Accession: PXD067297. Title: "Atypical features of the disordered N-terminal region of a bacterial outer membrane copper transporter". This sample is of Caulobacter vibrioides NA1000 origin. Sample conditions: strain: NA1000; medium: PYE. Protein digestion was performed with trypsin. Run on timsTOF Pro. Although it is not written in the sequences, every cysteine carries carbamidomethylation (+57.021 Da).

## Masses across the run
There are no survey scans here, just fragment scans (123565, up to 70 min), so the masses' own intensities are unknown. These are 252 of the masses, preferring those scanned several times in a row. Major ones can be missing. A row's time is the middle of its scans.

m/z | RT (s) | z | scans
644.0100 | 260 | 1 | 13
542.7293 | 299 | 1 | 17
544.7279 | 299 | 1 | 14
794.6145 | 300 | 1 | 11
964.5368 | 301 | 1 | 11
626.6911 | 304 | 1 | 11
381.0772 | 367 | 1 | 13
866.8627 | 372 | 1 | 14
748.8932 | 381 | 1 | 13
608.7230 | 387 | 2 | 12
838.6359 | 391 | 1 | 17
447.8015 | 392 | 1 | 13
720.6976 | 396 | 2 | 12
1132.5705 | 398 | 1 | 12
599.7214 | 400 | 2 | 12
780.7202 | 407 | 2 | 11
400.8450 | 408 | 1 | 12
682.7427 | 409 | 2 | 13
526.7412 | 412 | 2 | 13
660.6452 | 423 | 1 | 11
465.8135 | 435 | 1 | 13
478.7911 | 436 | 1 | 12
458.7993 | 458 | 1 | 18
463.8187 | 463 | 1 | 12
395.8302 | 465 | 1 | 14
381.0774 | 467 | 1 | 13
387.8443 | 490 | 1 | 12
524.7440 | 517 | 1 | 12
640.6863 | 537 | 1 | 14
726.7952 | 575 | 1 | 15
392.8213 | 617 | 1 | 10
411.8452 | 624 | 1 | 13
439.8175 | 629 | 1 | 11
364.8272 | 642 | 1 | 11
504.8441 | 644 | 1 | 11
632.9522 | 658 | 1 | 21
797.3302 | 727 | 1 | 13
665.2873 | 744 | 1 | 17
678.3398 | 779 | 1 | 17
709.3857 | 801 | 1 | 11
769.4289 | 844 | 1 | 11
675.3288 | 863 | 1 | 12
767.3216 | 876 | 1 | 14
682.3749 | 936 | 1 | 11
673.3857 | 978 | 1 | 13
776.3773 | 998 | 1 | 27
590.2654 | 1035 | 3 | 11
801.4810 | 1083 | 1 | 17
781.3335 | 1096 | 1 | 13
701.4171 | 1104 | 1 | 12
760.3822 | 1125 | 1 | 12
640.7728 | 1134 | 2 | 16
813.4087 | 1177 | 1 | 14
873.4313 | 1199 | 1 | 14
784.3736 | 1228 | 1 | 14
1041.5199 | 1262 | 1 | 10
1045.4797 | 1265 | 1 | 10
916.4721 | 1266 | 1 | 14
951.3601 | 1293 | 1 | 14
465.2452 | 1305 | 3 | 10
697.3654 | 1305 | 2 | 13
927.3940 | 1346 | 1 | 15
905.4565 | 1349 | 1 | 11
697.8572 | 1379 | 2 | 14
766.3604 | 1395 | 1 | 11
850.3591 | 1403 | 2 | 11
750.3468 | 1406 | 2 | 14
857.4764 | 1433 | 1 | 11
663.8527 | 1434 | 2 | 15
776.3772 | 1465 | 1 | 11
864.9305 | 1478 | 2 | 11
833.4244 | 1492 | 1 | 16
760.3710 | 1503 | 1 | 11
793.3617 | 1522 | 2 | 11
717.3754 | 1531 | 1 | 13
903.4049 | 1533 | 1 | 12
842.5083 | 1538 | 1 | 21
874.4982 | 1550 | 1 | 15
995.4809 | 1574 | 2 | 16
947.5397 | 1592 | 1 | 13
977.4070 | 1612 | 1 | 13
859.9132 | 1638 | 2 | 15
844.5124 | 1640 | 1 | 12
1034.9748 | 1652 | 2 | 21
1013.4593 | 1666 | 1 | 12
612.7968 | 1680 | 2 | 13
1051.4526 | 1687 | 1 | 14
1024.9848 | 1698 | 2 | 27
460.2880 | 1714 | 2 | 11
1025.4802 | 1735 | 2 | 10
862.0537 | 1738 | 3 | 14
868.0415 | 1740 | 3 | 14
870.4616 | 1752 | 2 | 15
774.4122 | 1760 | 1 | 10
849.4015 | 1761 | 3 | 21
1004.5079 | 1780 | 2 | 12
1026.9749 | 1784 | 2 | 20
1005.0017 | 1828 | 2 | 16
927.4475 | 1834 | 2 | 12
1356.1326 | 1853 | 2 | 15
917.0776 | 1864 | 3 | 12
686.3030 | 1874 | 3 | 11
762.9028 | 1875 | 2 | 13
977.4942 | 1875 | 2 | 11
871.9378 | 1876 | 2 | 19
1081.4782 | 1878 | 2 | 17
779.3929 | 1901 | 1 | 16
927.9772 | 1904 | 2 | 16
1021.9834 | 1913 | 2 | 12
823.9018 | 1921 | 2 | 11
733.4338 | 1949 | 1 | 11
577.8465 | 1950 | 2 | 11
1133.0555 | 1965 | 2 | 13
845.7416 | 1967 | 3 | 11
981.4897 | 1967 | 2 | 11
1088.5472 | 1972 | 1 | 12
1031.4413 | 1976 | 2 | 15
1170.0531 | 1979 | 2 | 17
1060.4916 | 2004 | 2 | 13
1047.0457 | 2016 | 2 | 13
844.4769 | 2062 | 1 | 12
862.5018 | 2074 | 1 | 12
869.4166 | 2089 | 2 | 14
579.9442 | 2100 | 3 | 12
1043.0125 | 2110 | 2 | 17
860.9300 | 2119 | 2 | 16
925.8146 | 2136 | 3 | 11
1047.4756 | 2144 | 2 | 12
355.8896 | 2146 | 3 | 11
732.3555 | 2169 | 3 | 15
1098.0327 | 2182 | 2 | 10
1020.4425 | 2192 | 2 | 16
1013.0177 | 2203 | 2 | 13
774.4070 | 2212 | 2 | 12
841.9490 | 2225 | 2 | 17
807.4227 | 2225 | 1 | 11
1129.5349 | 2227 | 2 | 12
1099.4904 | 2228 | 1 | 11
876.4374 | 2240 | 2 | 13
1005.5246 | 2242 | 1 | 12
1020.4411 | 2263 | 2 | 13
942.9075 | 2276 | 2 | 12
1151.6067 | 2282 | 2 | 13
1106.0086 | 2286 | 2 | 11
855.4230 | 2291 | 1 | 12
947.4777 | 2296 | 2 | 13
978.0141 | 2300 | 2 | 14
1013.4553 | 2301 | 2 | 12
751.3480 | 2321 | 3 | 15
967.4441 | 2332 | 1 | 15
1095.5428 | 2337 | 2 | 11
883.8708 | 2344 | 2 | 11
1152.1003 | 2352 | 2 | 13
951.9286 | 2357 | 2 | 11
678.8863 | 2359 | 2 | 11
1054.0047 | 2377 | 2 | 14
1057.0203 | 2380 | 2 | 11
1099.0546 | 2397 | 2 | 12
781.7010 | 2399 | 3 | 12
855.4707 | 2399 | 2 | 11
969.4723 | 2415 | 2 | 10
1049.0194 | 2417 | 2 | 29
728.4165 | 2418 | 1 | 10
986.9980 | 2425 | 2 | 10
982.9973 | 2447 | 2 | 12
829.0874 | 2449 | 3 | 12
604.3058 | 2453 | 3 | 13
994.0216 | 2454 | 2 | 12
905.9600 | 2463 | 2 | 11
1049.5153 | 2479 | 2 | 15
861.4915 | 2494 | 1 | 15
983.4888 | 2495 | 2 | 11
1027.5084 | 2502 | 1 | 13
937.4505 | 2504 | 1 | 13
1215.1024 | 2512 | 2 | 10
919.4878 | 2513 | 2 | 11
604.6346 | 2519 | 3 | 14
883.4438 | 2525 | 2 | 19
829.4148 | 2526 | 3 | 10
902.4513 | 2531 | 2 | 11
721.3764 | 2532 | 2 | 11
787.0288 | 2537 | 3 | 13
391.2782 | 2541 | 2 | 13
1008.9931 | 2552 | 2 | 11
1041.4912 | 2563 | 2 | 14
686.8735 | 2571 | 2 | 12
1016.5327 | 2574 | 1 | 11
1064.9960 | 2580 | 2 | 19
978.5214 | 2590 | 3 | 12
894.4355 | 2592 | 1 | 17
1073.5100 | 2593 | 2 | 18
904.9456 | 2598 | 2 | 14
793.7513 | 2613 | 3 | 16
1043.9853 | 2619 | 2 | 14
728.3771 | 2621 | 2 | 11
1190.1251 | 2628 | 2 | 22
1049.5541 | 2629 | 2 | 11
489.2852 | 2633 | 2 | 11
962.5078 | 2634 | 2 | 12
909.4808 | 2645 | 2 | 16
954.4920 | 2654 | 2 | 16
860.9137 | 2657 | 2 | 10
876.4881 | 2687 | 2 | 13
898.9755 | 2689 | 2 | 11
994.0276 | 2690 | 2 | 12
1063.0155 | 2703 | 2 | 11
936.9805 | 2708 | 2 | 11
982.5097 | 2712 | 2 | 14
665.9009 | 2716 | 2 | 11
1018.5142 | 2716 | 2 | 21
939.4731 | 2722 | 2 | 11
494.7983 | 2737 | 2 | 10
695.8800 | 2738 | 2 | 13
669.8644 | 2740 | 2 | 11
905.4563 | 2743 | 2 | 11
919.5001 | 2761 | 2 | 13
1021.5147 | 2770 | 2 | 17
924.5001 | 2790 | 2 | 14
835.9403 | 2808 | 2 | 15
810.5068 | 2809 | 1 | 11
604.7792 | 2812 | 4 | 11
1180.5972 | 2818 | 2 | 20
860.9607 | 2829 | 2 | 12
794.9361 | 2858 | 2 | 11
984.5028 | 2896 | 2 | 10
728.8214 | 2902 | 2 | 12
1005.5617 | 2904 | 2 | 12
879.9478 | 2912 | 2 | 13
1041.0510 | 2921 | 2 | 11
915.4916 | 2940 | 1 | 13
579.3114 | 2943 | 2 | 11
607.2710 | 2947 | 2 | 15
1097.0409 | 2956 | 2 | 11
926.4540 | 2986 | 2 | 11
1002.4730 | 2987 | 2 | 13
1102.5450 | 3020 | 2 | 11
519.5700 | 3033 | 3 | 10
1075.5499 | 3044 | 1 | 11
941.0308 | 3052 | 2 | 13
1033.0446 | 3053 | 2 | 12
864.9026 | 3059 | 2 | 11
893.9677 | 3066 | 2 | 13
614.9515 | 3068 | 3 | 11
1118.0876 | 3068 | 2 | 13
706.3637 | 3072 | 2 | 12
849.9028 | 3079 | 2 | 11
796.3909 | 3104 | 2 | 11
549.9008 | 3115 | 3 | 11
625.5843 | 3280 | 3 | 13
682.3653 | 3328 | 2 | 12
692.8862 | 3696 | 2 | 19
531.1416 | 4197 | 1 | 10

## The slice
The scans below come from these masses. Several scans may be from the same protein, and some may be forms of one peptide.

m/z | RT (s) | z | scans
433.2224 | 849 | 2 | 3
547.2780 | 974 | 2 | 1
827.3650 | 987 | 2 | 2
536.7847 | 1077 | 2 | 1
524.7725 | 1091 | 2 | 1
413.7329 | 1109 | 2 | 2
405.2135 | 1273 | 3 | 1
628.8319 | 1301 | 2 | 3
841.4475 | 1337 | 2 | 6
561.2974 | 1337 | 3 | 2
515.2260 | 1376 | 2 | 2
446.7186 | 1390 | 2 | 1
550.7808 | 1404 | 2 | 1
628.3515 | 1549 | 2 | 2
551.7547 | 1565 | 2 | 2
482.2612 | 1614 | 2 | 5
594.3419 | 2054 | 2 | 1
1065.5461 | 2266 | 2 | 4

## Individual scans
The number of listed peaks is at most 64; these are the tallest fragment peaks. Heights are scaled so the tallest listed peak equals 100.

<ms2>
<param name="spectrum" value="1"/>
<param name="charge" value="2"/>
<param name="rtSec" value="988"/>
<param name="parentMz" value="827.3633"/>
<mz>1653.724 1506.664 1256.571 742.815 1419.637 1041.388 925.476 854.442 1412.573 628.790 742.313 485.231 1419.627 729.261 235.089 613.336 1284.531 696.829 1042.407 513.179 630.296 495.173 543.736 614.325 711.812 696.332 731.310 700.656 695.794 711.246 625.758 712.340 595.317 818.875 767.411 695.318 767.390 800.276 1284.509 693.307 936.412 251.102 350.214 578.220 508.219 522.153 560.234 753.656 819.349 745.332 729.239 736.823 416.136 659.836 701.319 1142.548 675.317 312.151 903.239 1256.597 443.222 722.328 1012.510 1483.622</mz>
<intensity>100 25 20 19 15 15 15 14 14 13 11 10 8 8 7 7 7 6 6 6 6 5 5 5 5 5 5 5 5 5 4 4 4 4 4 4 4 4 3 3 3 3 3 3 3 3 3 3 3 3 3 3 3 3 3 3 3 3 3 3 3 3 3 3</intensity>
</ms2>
Rank 1: AVAQDKPGSASEDYSE
Confidence: very high, 99%
Other candidates: none close
Identified fragments: y2 +SE (235.089), y4 +DY (513.179), y6 +SE (729.261), y10 (1041.388), y12 +DK (1284.531), y13 +Q (1412.573), y14 +A (1483.622), y14 2+ (742.313), b5 (485.231), b6 +K (613.336), b8 +PG (767.411), b9 +S (854.442), b10 +A (925.476), b11 +S (1012.510), b13 +ED (1256.571), b13 2+ (628.790), b14 +Y (1419.637), b15 +S (1506.664), y4-H2O (495.173), y6-H2O (711.246), b6-H2O (595.317), b14-H2O 2+ (701.319), b15-NH3 2+ (745.332), prec (1653.724), YS internal (251.102), AQDK internal (443.222), y14 2+ M+1 (742.815)

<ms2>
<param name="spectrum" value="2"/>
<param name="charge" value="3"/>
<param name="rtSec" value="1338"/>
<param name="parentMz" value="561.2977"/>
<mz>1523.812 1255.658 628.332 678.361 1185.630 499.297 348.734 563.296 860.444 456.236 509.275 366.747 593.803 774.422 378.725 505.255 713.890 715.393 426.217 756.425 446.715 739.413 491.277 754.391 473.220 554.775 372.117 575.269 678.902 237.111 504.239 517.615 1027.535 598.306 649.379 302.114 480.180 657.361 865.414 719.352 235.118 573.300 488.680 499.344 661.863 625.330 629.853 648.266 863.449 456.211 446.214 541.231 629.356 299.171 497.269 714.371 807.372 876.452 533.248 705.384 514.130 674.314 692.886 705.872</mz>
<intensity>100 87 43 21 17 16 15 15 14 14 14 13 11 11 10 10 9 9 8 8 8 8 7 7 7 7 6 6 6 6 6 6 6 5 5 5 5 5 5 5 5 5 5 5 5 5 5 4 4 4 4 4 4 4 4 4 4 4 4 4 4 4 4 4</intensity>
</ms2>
Rank 1: SAPAVATGDGVKEPLNR
Confidence: very high, 99%
Other candidates: none close
Identified fragments: y4 (499.297), y5 +E (628.332), y6 +K (756.425), y6 2+ (378.725), y9 +DGV (1027.535), y11 +TG (1185.630), y13 2+ +VA (678.361), y14 2+ +A (713.890), y15 +P (1523.812), b6 (497.269), b16 2+ (754.391), y6-NH3 (739.413), y14-NH3 2+ (705.384)

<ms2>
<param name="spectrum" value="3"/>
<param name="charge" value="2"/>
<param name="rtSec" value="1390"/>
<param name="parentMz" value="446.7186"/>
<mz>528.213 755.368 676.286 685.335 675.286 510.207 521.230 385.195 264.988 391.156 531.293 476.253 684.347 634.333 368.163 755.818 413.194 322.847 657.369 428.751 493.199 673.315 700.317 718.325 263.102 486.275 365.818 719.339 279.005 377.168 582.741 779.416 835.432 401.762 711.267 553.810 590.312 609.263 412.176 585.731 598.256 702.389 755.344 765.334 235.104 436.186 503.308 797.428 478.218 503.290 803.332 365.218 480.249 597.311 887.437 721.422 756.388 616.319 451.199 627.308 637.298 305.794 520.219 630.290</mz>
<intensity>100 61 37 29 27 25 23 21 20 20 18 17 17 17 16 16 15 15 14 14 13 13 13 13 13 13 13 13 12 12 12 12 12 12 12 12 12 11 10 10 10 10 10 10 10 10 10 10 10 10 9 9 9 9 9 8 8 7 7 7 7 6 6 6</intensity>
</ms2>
Rank 1: HAGFDFAK
Confidence: very high, 99%
Other candidates: none close
Identified fragments: y3 +FAK (365.218), y4 +D (480.249), y5 +F (627.308), y6 +G (684.347), y7 +A (755.368), b4 (413.194), b5 +D (528.213), b6 +F (675.286), b5-H2O (510.207), a4 (385.195)

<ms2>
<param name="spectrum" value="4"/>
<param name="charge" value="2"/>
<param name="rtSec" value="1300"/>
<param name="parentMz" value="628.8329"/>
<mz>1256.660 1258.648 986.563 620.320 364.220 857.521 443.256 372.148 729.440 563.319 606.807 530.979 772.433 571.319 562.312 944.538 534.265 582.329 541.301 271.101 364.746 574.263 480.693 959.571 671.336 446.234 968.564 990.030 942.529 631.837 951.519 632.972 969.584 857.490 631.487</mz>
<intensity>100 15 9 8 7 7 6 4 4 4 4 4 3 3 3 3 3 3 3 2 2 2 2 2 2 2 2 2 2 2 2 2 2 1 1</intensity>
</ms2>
Rank 1: RLGSTAVSITHD
Confidence: moderate, 75%
Other candidates: none close
Identified fragments: y2 +HD (271.101), y3 +T (372.148), y6 +VSI (671.336), b8 (772.433), b9 2+ +I (443.256), b10 +T (986.563), b11 2+ +H (562.312), b10-H2O (968.564), prec-NH3 2+ (620.320), prec (1256.660)

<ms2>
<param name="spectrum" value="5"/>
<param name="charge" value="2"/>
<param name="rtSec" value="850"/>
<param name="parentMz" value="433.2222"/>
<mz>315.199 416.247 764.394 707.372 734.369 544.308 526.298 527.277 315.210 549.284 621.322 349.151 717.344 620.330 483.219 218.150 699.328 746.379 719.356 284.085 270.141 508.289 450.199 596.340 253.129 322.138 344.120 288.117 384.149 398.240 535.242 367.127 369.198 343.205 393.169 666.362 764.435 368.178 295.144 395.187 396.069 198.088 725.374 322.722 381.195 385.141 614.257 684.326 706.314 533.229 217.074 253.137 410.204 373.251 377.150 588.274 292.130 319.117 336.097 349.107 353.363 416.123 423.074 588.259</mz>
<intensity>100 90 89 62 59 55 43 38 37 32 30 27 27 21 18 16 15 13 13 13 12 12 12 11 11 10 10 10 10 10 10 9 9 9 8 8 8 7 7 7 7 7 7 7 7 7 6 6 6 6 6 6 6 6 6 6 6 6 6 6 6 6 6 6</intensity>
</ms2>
Rank 1: TGYQTPAK
Confidence: very high, 99%
Other candidates: none close
Identified fragments: y2 +AK (218.150), y3 +P (315.199), y4 +T (416.247), y5 +Q (544.308), y6 +Y (707.372), y7 +G (764.394), b3 +TGY (322.138), b4 +Q (450.199), y4-H2O (398.240), y5-H2O (526.298), y5-NH3 (527.277), y7-H2O (746.379), b5-H2O (533.229), YQ internal (292.130), GYQ internal (349.151)

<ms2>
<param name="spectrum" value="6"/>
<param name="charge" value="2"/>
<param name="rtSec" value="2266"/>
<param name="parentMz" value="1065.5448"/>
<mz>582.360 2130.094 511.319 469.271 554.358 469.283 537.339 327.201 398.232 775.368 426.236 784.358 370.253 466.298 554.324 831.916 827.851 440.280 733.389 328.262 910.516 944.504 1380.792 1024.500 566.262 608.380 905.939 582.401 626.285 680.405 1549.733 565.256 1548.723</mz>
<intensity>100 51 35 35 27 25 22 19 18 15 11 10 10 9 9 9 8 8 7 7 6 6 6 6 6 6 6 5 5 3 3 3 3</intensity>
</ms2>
Rank 1: AAALAALPAPYNTGDLSNGQSK
Confidence: low, 60%
Other candidates: none close
Identified fragments: y7 (733.389), y15 (1548.723), b4 (327.201), b5 +A (398.232), b6 +A (469.283), b7 +L (582.360), y15 M+1 (1549.733)

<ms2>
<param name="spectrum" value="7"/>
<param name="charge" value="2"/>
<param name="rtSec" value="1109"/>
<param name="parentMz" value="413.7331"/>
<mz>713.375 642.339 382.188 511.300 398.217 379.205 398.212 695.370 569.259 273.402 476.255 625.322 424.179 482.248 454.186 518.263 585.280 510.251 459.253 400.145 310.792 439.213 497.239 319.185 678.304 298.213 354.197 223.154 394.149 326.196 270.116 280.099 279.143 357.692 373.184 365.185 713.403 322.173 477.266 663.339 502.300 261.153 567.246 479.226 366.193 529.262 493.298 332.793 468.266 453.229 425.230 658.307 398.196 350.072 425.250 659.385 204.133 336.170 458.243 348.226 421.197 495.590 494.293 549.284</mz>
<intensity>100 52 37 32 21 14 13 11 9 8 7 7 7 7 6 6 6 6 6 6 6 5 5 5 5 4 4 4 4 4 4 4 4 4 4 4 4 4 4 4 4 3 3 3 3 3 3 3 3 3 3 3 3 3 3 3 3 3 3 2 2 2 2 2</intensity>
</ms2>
Rank 1: IAMLHGGK
Confidence: very high, 99%
Other candidates: none close
Identified fragments: y2 +GK (204.133), y3 +G (261.153), y4 +H (398.212), y5 +L (511.300), y6 +M (642.339), y7 +A (713.375), y6-NH3 (625.322), MLH internal (382.188), MLHG internal (439.213), AMLH internal (453.229)

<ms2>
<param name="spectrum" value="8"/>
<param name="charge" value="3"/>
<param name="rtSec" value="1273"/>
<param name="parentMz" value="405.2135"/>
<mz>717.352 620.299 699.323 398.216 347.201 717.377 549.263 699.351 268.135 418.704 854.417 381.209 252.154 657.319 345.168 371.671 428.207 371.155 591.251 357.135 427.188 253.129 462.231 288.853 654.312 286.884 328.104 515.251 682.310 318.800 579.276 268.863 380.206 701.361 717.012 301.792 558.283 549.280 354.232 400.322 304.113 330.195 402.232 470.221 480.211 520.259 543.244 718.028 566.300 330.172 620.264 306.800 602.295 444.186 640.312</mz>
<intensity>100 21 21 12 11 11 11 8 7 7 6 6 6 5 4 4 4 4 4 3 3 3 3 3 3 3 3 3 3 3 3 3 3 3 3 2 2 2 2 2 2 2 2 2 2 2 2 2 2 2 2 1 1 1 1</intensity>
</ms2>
Rank 1: VFLHPASDTAR
Confidence: very high, 99%
Other candidates: none close
Identified fragments: y3 +TAR (347.201), y4 +D (462.231), y5 +S (549.263), y6 +A (620.299), y7 +P (717.352), y8 +H (854.417), b10 2+ (520.259), y6-H2O (602.295), y8-H2O 2+ (418.704), SDT internal (304.113), PASD internal (371.155), FLH internal (398.216), PASDTA internal (543.244)

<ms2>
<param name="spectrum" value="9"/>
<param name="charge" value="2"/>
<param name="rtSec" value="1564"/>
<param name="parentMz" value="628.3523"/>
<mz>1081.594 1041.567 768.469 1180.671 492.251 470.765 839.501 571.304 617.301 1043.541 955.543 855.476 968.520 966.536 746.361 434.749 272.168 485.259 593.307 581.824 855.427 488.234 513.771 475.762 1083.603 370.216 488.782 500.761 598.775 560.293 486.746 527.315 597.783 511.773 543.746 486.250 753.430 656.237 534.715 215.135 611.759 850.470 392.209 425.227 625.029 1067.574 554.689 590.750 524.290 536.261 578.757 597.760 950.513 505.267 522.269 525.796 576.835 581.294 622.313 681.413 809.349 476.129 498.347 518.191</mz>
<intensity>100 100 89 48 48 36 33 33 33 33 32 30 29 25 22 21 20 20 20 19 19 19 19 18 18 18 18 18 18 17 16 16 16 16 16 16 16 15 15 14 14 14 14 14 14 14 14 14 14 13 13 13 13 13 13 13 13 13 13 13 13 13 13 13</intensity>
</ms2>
Rank 1: ITSDAQRPVLVG
Confidence: very high, 99%
Other candidates: none close
Identified fragments: y7 (768.469), y8 +A (839.501), y10 +SD (1041.567), b5 (488.234), b9 (968.520), b10 +L (1081.594), b11 +V (1180.671), b9-H2O (950.513), b9-H2O 2+ (475.762), b11-H2O 2+ (581.824)

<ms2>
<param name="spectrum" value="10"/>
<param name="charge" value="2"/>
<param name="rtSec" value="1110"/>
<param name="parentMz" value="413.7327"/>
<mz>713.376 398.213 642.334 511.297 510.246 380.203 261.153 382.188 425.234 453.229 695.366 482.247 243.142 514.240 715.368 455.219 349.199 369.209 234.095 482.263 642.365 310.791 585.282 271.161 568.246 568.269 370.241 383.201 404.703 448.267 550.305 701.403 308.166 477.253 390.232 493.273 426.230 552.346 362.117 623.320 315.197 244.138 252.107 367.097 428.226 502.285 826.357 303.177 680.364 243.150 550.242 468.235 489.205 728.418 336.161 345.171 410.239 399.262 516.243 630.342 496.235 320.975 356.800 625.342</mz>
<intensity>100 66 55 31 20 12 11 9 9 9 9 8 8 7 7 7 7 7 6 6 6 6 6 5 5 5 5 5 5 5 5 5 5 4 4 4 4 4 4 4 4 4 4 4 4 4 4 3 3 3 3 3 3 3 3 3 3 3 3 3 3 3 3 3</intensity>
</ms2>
The same precursor as scan 7 and at about the same time. The peaks in common include that scan's y3, y4, y5, y6 and y7.
Rank 1: IAMLHGGK
Confidence: very high, 99%
Other candidates: none close
Identified fragments: y3 +GGK (261.153), y4 +H (398.213), y5 +L (511.297), y6 +M (642.334), y7 +A (713.376), b7 (680.364), y3-H2O (243.142), y4-H2O (380.203), HGG internal (252.107), MLH internal (382.188), AMLH internal (453.229)

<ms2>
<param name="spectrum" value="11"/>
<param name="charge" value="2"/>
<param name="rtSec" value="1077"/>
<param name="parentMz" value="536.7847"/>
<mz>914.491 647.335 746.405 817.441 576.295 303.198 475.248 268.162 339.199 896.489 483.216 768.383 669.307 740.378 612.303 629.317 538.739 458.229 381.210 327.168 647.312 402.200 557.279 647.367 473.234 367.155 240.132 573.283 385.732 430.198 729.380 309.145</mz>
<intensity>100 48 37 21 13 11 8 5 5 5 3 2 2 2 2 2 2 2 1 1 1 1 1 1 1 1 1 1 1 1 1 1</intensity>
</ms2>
Rank 1: SAPAVATGDGVK
Confidence: very high, 99%
Other candidates: none close
Identified fragments: y3 +GVK (303.198), y5 +GD (475.248), y6 +T (576.295), y7 +A (647.335), y8 +V (746.405), y9 +A (817.441), y10 +P (914.491), b4 (327.168), y5-NH3 (458.229), y7-H2O (629.317), y8-NH3 (729.380), y10-H2O (896.489), APA internal (240.132)

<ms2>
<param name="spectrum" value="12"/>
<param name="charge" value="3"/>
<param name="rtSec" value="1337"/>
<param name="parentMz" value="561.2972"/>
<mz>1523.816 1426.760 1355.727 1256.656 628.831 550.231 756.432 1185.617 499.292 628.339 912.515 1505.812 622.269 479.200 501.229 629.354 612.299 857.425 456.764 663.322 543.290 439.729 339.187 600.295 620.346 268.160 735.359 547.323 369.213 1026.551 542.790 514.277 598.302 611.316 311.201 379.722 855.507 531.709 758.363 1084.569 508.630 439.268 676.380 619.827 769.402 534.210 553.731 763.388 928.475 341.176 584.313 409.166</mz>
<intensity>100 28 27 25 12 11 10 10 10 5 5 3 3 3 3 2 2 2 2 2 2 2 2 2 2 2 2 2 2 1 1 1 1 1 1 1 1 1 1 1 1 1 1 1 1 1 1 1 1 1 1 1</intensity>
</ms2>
The same precursor as scan 2 and at about the same time. Shared peaks include scan 2's y4, y5, y6, y11 and y15.
Rank 1: SAPAVATGDGVKEPLNR
Confidence: very high, 99%
Other candidates: none close
Identified fragments: y4 (499.292), y5 +E (628.339), y6 +K (756.432), y7 +V (855.507), y8 +G (912.515), y8 2+ (456.764), y9 2+ +D (514.277), y10 +G (1084.569), y10 2+ (542.790), y11 +T (1185.617), y12 +A (1256.656), y12 2+ (628.831), y13 +V (1355.727), y14 +A (1426.760), y15 +P (1523.816), y5-NH3 (611.316), y11-H2O 2+ (584.313), y12-H2O 2+ (619.827), y15-H2O (1505.812), y10 2+ M+1 (543.290)

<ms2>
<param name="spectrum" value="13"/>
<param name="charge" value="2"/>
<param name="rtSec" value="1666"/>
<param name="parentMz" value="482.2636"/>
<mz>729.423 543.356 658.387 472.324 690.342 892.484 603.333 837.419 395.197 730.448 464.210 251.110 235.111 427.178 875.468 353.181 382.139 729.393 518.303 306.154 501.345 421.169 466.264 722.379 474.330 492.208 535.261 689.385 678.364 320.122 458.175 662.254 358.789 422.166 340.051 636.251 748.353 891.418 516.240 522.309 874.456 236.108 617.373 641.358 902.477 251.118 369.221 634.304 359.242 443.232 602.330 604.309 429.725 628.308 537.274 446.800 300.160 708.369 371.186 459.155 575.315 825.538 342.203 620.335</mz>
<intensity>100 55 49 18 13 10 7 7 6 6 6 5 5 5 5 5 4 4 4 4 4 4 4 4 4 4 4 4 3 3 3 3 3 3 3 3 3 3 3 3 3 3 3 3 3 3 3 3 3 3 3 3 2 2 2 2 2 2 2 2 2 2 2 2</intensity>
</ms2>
Rank 1: AYADAILAR
Confidence: very high, 99%
Other candidates: none close
Identified fragments: y3 +LAR (359.242), y4 +I (472.324), y5 +A (543.356), y6 +D (658.387), y7 +A (729.423), y8 +Y (892.484), b2 +AY (235.111), b4 +AD (421.169), b5 +A (492.208), y6-NH3 (641.358), y8-NH3 (875.468), a5 (464.210)

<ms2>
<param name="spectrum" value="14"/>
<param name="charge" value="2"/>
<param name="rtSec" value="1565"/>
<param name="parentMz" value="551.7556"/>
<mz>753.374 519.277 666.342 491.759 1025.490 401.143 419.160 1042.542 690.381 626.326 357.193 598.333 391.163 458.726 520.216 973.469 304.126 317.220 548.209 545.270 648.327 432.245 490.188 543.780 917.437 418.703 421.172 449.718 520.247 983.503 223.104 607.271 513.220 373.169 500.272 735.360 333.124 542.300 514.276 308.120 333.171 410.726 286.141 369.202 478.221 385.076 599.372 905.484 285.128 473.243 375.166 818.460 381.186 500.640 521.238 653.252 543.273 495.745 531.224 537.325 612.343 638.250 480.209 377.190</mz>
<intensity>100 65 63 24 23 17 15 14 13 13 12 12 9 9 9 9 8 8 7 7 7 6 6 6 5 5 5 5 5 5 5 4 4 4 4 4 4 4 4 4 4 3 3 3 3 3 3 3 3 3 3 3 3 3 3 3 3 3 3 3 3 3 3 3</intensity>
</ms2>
Rank 1: EGYSFSDAVK
Confidence: very high, 99%
Other candidates: none close
Identified fragments: y3 +AVK (317.220), y4 +D (432.245), y5 +S (519.277), y6 +F (666.342), y7 +S (753.374), y7 2+ (377.190), y8 2+ +Y (458.726), y9 +G (973.469), y6-H2O (648.327), y7-H2O (735.360), y8-H2O 2+ (449.718), y9-H2O 2+ (478.221), b4-H2O (419.160), b6-H2O (653.252), DAV internal (286.141), SDAV internal (373.169), FSDA internal (421.172)

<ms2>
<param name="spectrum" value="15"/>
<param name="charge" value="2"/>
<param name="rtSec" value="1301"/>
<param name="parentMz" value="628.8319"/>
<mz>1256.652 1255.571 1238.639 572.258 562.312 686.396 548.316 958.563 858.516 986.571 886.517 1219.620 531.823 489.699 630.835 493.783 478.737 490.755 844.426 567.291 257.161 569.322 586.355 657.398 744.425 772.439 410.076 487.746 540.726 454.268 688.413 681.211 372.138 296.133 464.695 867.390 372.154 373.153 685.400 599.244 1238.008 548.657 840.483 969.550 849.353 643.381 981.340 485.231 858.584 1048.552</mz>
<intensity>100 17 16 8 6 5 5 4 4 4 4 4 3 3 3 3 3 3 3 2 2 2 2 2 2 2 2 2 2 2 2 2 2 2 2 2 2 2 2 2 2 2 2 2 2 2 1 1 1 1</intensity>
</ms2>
Rank 1: RLGSTAVSITHD
Confidence: moderate, 75%
Other candidates: none close
Identified fragments: y3 +THD (372.154), y4 +I (485.231), y5 +S (572.258), b7 (685.400), b8 +S (772.439), b10 +IT (986.571), b10 2+ (493.783), b11 2+ +H (562.312), b10-NH3 (969.550), a10 (958.563), prec (1256.652)

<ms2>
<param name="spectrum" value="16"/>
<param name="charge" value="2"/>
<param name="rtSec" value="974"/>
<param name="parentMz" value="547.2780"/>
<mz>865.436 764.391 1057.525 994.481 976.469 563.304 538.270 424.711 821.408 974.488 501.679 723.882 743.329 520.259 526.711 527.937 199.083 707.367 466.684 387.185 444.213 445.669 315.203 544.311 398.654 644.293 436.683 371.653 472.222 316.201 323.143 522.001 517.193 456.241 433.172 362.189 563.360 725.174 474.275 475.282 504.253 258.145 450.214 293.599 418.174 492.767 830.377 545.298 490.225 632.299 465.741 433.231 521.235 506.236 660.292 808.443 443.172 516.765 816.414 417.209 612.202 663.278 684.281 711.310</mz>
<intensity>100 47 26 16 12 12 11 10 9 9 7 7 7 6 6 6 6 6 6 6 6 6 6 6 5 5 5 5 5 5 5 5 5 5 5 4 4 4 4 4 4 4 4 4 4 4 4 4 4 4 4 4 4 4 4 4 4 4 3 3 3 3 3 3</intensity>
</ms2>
Against scan 5, this peptide measures about 228.11 Da heavier. The peaks in common include that scan's y3, y5, y6 and y7.
Rank 1: VETGYQTPAK
Confidence: very high, 99%
Other candidates: none close
Identified fragments: y3 +PAK (315.203), y5 +QT (544.311), y6 +Y (707.367), y7 +G (764.391), y8 +T (865.436), y8 2+ (433.231), y9 +E (994.481), b4 (387.185), y8-NH3 2+ (424.711), y9-H2O (976.469), b6-H2O (660.292), prec-H2O 2+ (538.270), YQTP internal (490.225)

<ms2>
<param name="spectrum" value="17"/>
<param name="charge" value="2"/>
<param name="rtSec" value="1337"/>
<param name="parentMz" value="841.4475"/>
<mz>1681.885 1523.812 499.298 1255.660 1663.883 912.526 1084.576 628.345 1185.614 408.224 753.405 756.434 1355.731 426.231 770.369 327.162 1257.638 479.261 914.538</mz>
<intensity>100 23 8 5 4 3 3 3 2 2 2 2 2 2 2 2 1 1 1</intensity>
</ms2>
Same neutral mass as scan 2, at another charge and at about the same time. The peaks in common include scan 2's y4, y5, y6, y11 and y15.
Rank 1: SAPAVATGDGVKEPLNR
Confidence: very high, 99%
Other candidates: none close
Identified fragments: y4 (499.298), y5 +E (628.345), y6 +K (756.434), y8 +GV (912.526), y10 +GD (1084.576), y11 +T (1185.614), y13 +VA (1355.731), y15 +PA (1523.812), b4 (327.162), b5 +V (426.231), b9 (770.369), y15-H2O 2+ (753.405), b5-H2O (408.224), b6-H2O (479.261), prec (1681.885)

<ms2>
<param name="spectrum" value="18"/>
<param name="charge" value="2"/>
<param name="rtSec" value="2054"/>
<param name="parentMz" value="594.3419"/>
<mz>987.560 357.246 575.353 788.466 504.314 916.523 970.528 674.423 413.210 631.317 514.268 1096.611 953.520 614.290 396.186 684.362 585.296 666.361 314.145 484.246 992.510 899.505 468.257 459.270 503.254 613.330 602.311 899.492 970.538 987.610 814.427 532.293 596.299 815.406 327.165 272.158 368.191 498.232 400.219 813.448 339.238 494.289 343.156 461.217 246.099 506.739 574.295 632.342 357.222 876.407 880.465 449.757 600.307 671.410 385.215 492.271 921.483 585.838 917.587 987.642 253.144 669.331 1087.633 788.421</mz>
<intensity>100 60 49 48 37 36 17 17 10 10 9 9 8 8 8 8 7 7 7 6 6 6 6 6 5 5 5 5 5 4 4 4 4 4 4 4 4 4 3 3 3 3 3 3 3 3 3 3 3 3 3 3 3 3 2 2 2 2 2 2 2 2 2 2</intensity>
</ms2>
Rank 1: TVAQNVAFPLK
Confidence: very high, 99%
Other candidates: none close
Identified fragments: y3 +PLK (357.246), y4 +F (504.314), y5 +A (575.353), y6 +V (674.423), y7 +N (788.466), y8 +Q (916.523), y9 +A (987.560), y9 2+ (494.289), b3 +TVA (272.158), b4 +Q (400.219), b5 +N (514.268), b6 +V (613.330), b7 +A (684.362), y3-H2O (339.238), y8-NH3 (899.505), y9-NH3 (970.538), b6-NH3 (596.299), b7-H2O (666.361), prec-NH3 2+ (585.838), AQN internal (314.145)

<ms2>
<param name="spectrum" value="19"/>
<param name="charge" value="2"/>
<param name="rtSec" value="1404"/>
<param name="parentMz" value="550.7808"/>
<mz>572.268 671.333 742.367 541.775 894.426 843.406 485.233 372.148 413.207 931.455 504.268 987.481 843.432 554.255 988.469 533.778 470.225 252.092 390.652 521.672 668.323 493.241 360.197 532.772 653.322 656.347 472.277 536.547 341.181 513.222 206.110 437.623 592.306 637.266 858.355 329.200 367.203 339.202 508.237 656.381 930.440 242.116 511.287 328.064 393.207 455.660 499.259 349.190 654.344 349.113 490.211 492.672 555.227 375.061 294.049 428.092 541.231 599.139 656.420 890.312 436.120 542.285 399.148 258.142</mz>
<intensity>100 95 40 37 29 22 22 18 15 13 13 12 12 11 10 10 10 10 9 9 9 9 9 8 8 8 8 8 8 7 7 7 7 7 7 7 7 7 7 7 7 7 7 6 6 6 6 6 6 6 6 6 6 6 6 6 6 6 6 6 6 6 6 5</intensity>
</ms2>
Rank 1: LGSTAVSITHD
Confidence: very high, 99%
Other candidates: none close
Identified fragments: y3 +THD (372.148), y4 +I (485.233), y5 +S (572.268), y6 +V (671.333), y7 +A (742.367), y8 +T (843.432), y9 +S (930.440), y10 +G (987.481), b3 +LGS (258.142), y5-H2O (554.255), y6-H2O (653.322), y8-H2O 2+ (413.207), b4-H2O (341.181), b6-H2O (511.287), prec-H2O 2+ (541.775)

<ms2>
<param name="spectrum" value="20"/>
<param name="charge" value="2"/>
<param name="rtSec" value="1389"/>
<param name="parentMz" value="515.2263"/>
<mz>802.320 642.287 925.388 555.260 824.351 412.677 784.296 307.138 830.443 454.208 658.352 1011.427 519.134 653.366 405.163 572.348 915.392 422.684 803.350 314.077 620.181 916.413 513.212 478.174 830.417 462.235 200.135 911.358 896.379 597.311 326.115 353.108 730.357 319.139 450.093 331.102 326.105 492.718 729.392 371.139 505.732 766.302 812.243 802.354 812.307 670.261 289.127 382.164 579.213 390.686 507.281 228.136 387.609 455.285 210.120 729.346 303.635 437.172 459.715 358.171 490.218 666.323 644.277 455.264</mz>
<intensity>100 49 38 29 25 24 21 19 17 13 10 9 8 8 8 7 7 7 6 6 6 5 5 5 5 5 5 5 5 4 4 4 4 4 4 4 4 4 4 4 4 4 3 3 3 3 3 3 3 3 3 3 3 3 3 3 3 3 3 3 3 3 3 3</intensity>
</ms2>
Rank 1: NLCSTFCK
Confidence: very high, 99%
Other candidates: none close
Identified fragments: y2 +CK (307.138), y3 +F (454.208), y4 +T (555.260), y5 +S (642.287), y6 +C (802.320), y7 +L (915.392), b2 +NL (228.136), y6-H2O (784.296), b2-H2O (210.120), b3-NH3 (371.139), a2 (200.135)

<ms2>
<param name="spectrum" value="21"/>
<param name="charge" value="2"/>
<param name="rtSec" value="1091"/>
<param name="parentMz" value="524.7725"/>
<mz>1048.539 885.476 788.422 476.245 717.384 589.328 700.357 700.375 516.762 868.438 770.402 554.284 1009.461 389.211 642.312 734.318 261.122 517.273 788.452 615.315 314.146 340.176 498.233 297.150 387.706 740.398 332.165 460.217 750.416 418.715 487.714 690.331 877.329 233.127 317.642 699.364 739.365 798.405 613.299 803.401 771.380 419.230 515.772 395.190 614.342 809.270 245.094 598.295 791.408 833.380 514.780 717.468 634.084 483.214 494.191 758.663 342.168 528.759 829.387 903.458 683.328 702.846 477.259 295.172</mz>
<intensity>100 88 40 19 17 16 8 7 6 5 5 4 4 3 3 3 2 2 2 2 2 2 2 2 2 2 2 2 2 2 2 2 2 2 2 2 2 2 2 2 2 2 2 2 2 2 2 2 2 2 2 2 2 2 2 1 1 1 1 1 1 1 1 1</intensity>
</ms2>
Rank 1: YPAQLSGGQK
Confidence: very high, 99%
Other candidates: none close
Identified fragments: y4 (389.211), y5 +S (476.245), y6 +L (589.328), y6 2+ (295.172), y7 +Q (717.384), y8 +A (788.422), y9 +P (885.476), b2 +YP (261.122), b4 +AQ (460.217), y7-NH3 (700.357), b3-H2O (314.146), a2 (233.127), prec-H2O 2+ (515.772), prec (1048.539)

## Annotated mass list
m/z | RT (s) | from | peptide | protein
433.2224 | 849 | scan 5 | TGYQTPAK | Cytochrome c (A0A0H3C7Q4)
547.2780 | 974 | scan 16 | VETGYQTPAK | Cytochrome c (A0A0H3C7Q4)
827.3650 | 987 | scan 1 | AVAQDKPGSASEDYSE | N-acyl-L-amino acid amidohydrolase (A0A0H3CBR1)
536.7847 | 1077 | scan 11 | SAPAVATGDGVK | Outer membrane protein (A0A0H3CCM9)
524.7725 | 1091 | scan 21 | YPAQLSGGQK | metN
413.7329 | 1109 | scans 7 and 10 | IAMLHGGK | Organic solvent resistance transport system ATP-binding protein (A0A0H3CG33)
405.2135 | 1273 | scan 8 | VFLHPASDTAR | metN
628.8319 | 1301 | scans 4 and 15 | RLGSTAVSITHD (uncertain) | Organic solvent resistance transport system ATP-binding protein (A0A0H3CG33), if the peptide is right
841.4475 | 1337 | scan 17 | SAPAVATGDGVKEPLNR | Outer membrane protein (A0A0H3CCM9)
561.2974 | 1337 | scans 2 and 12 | SAPAVATGDGVKEPLNR | Outer membrane protein (A0A0H3CCM9)
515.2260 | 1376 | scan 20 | NLCSTFCK | CSN1S2 of Bos taurus, a contaminant
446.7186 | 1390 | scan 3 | HAGFDFAK | Glutathione S-transferase (A0A0H3C9Q2)
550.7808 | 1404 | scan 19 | LGSTAVSITHD | Organic solvent resistance transport system ATP-binding protein (A0A0H3CG33)
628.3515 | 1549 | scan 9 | ITSDAQRPVLVG | TonB-dependent receptor (A0A0H3CBW4)
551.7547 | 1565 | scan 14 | EGYSFSDAVK | Cytochrome c (A0A0H3C7Q4)
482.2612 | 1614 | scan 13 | AYADAILAR | Glutathione S-transferase (A0A0H3C9Q2)
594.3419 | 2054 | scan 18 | TVAQNVAFPLK | metN
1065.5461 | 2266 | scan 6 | AAALAALPAPYNTGDLSNGQSK (uncertain) | Cytochrome c (A0A0H3C7Q4), if the peptide is right

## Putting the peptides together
- Scans 2, 11, 12 and 17: 2 peptides of Outer membrane protein (CCNA_03609, A0A0H3CCM9). These scans cover residues 377-393 of its 401 residues.
- Scans 3 and 13: 2 peptides of Glutathione S-transferase (CCNA_02167, A0A0H3C9Q2). These scans cover residues 173-180 and 186-194 of its 210 residues.
- Scans 5, 14 and 16: 3 peptides of Cytochrome c (CCNA_01268, A0A0H3C7Q4). These scans cover residues 103-112 and 159-168 of its 168 residues. Scan 6 may belong here too.
- Scans 7, 10 and 19: 2 peptides of Organic solvent resistance transport system ATP-binding protein (CCNA_03810, A0A0H3CG33). These scans cover residues 194-204 and 215-222 of its 256 residues. Scans 4 and 15 may belong here too.
- Scans 8, 18 and 21: 3 peptides of Methionine import ATP-binding protein MetN (metN, Q9A502). These scans cover residues 96-106, 135-144 and 226-236 of its 332 residues.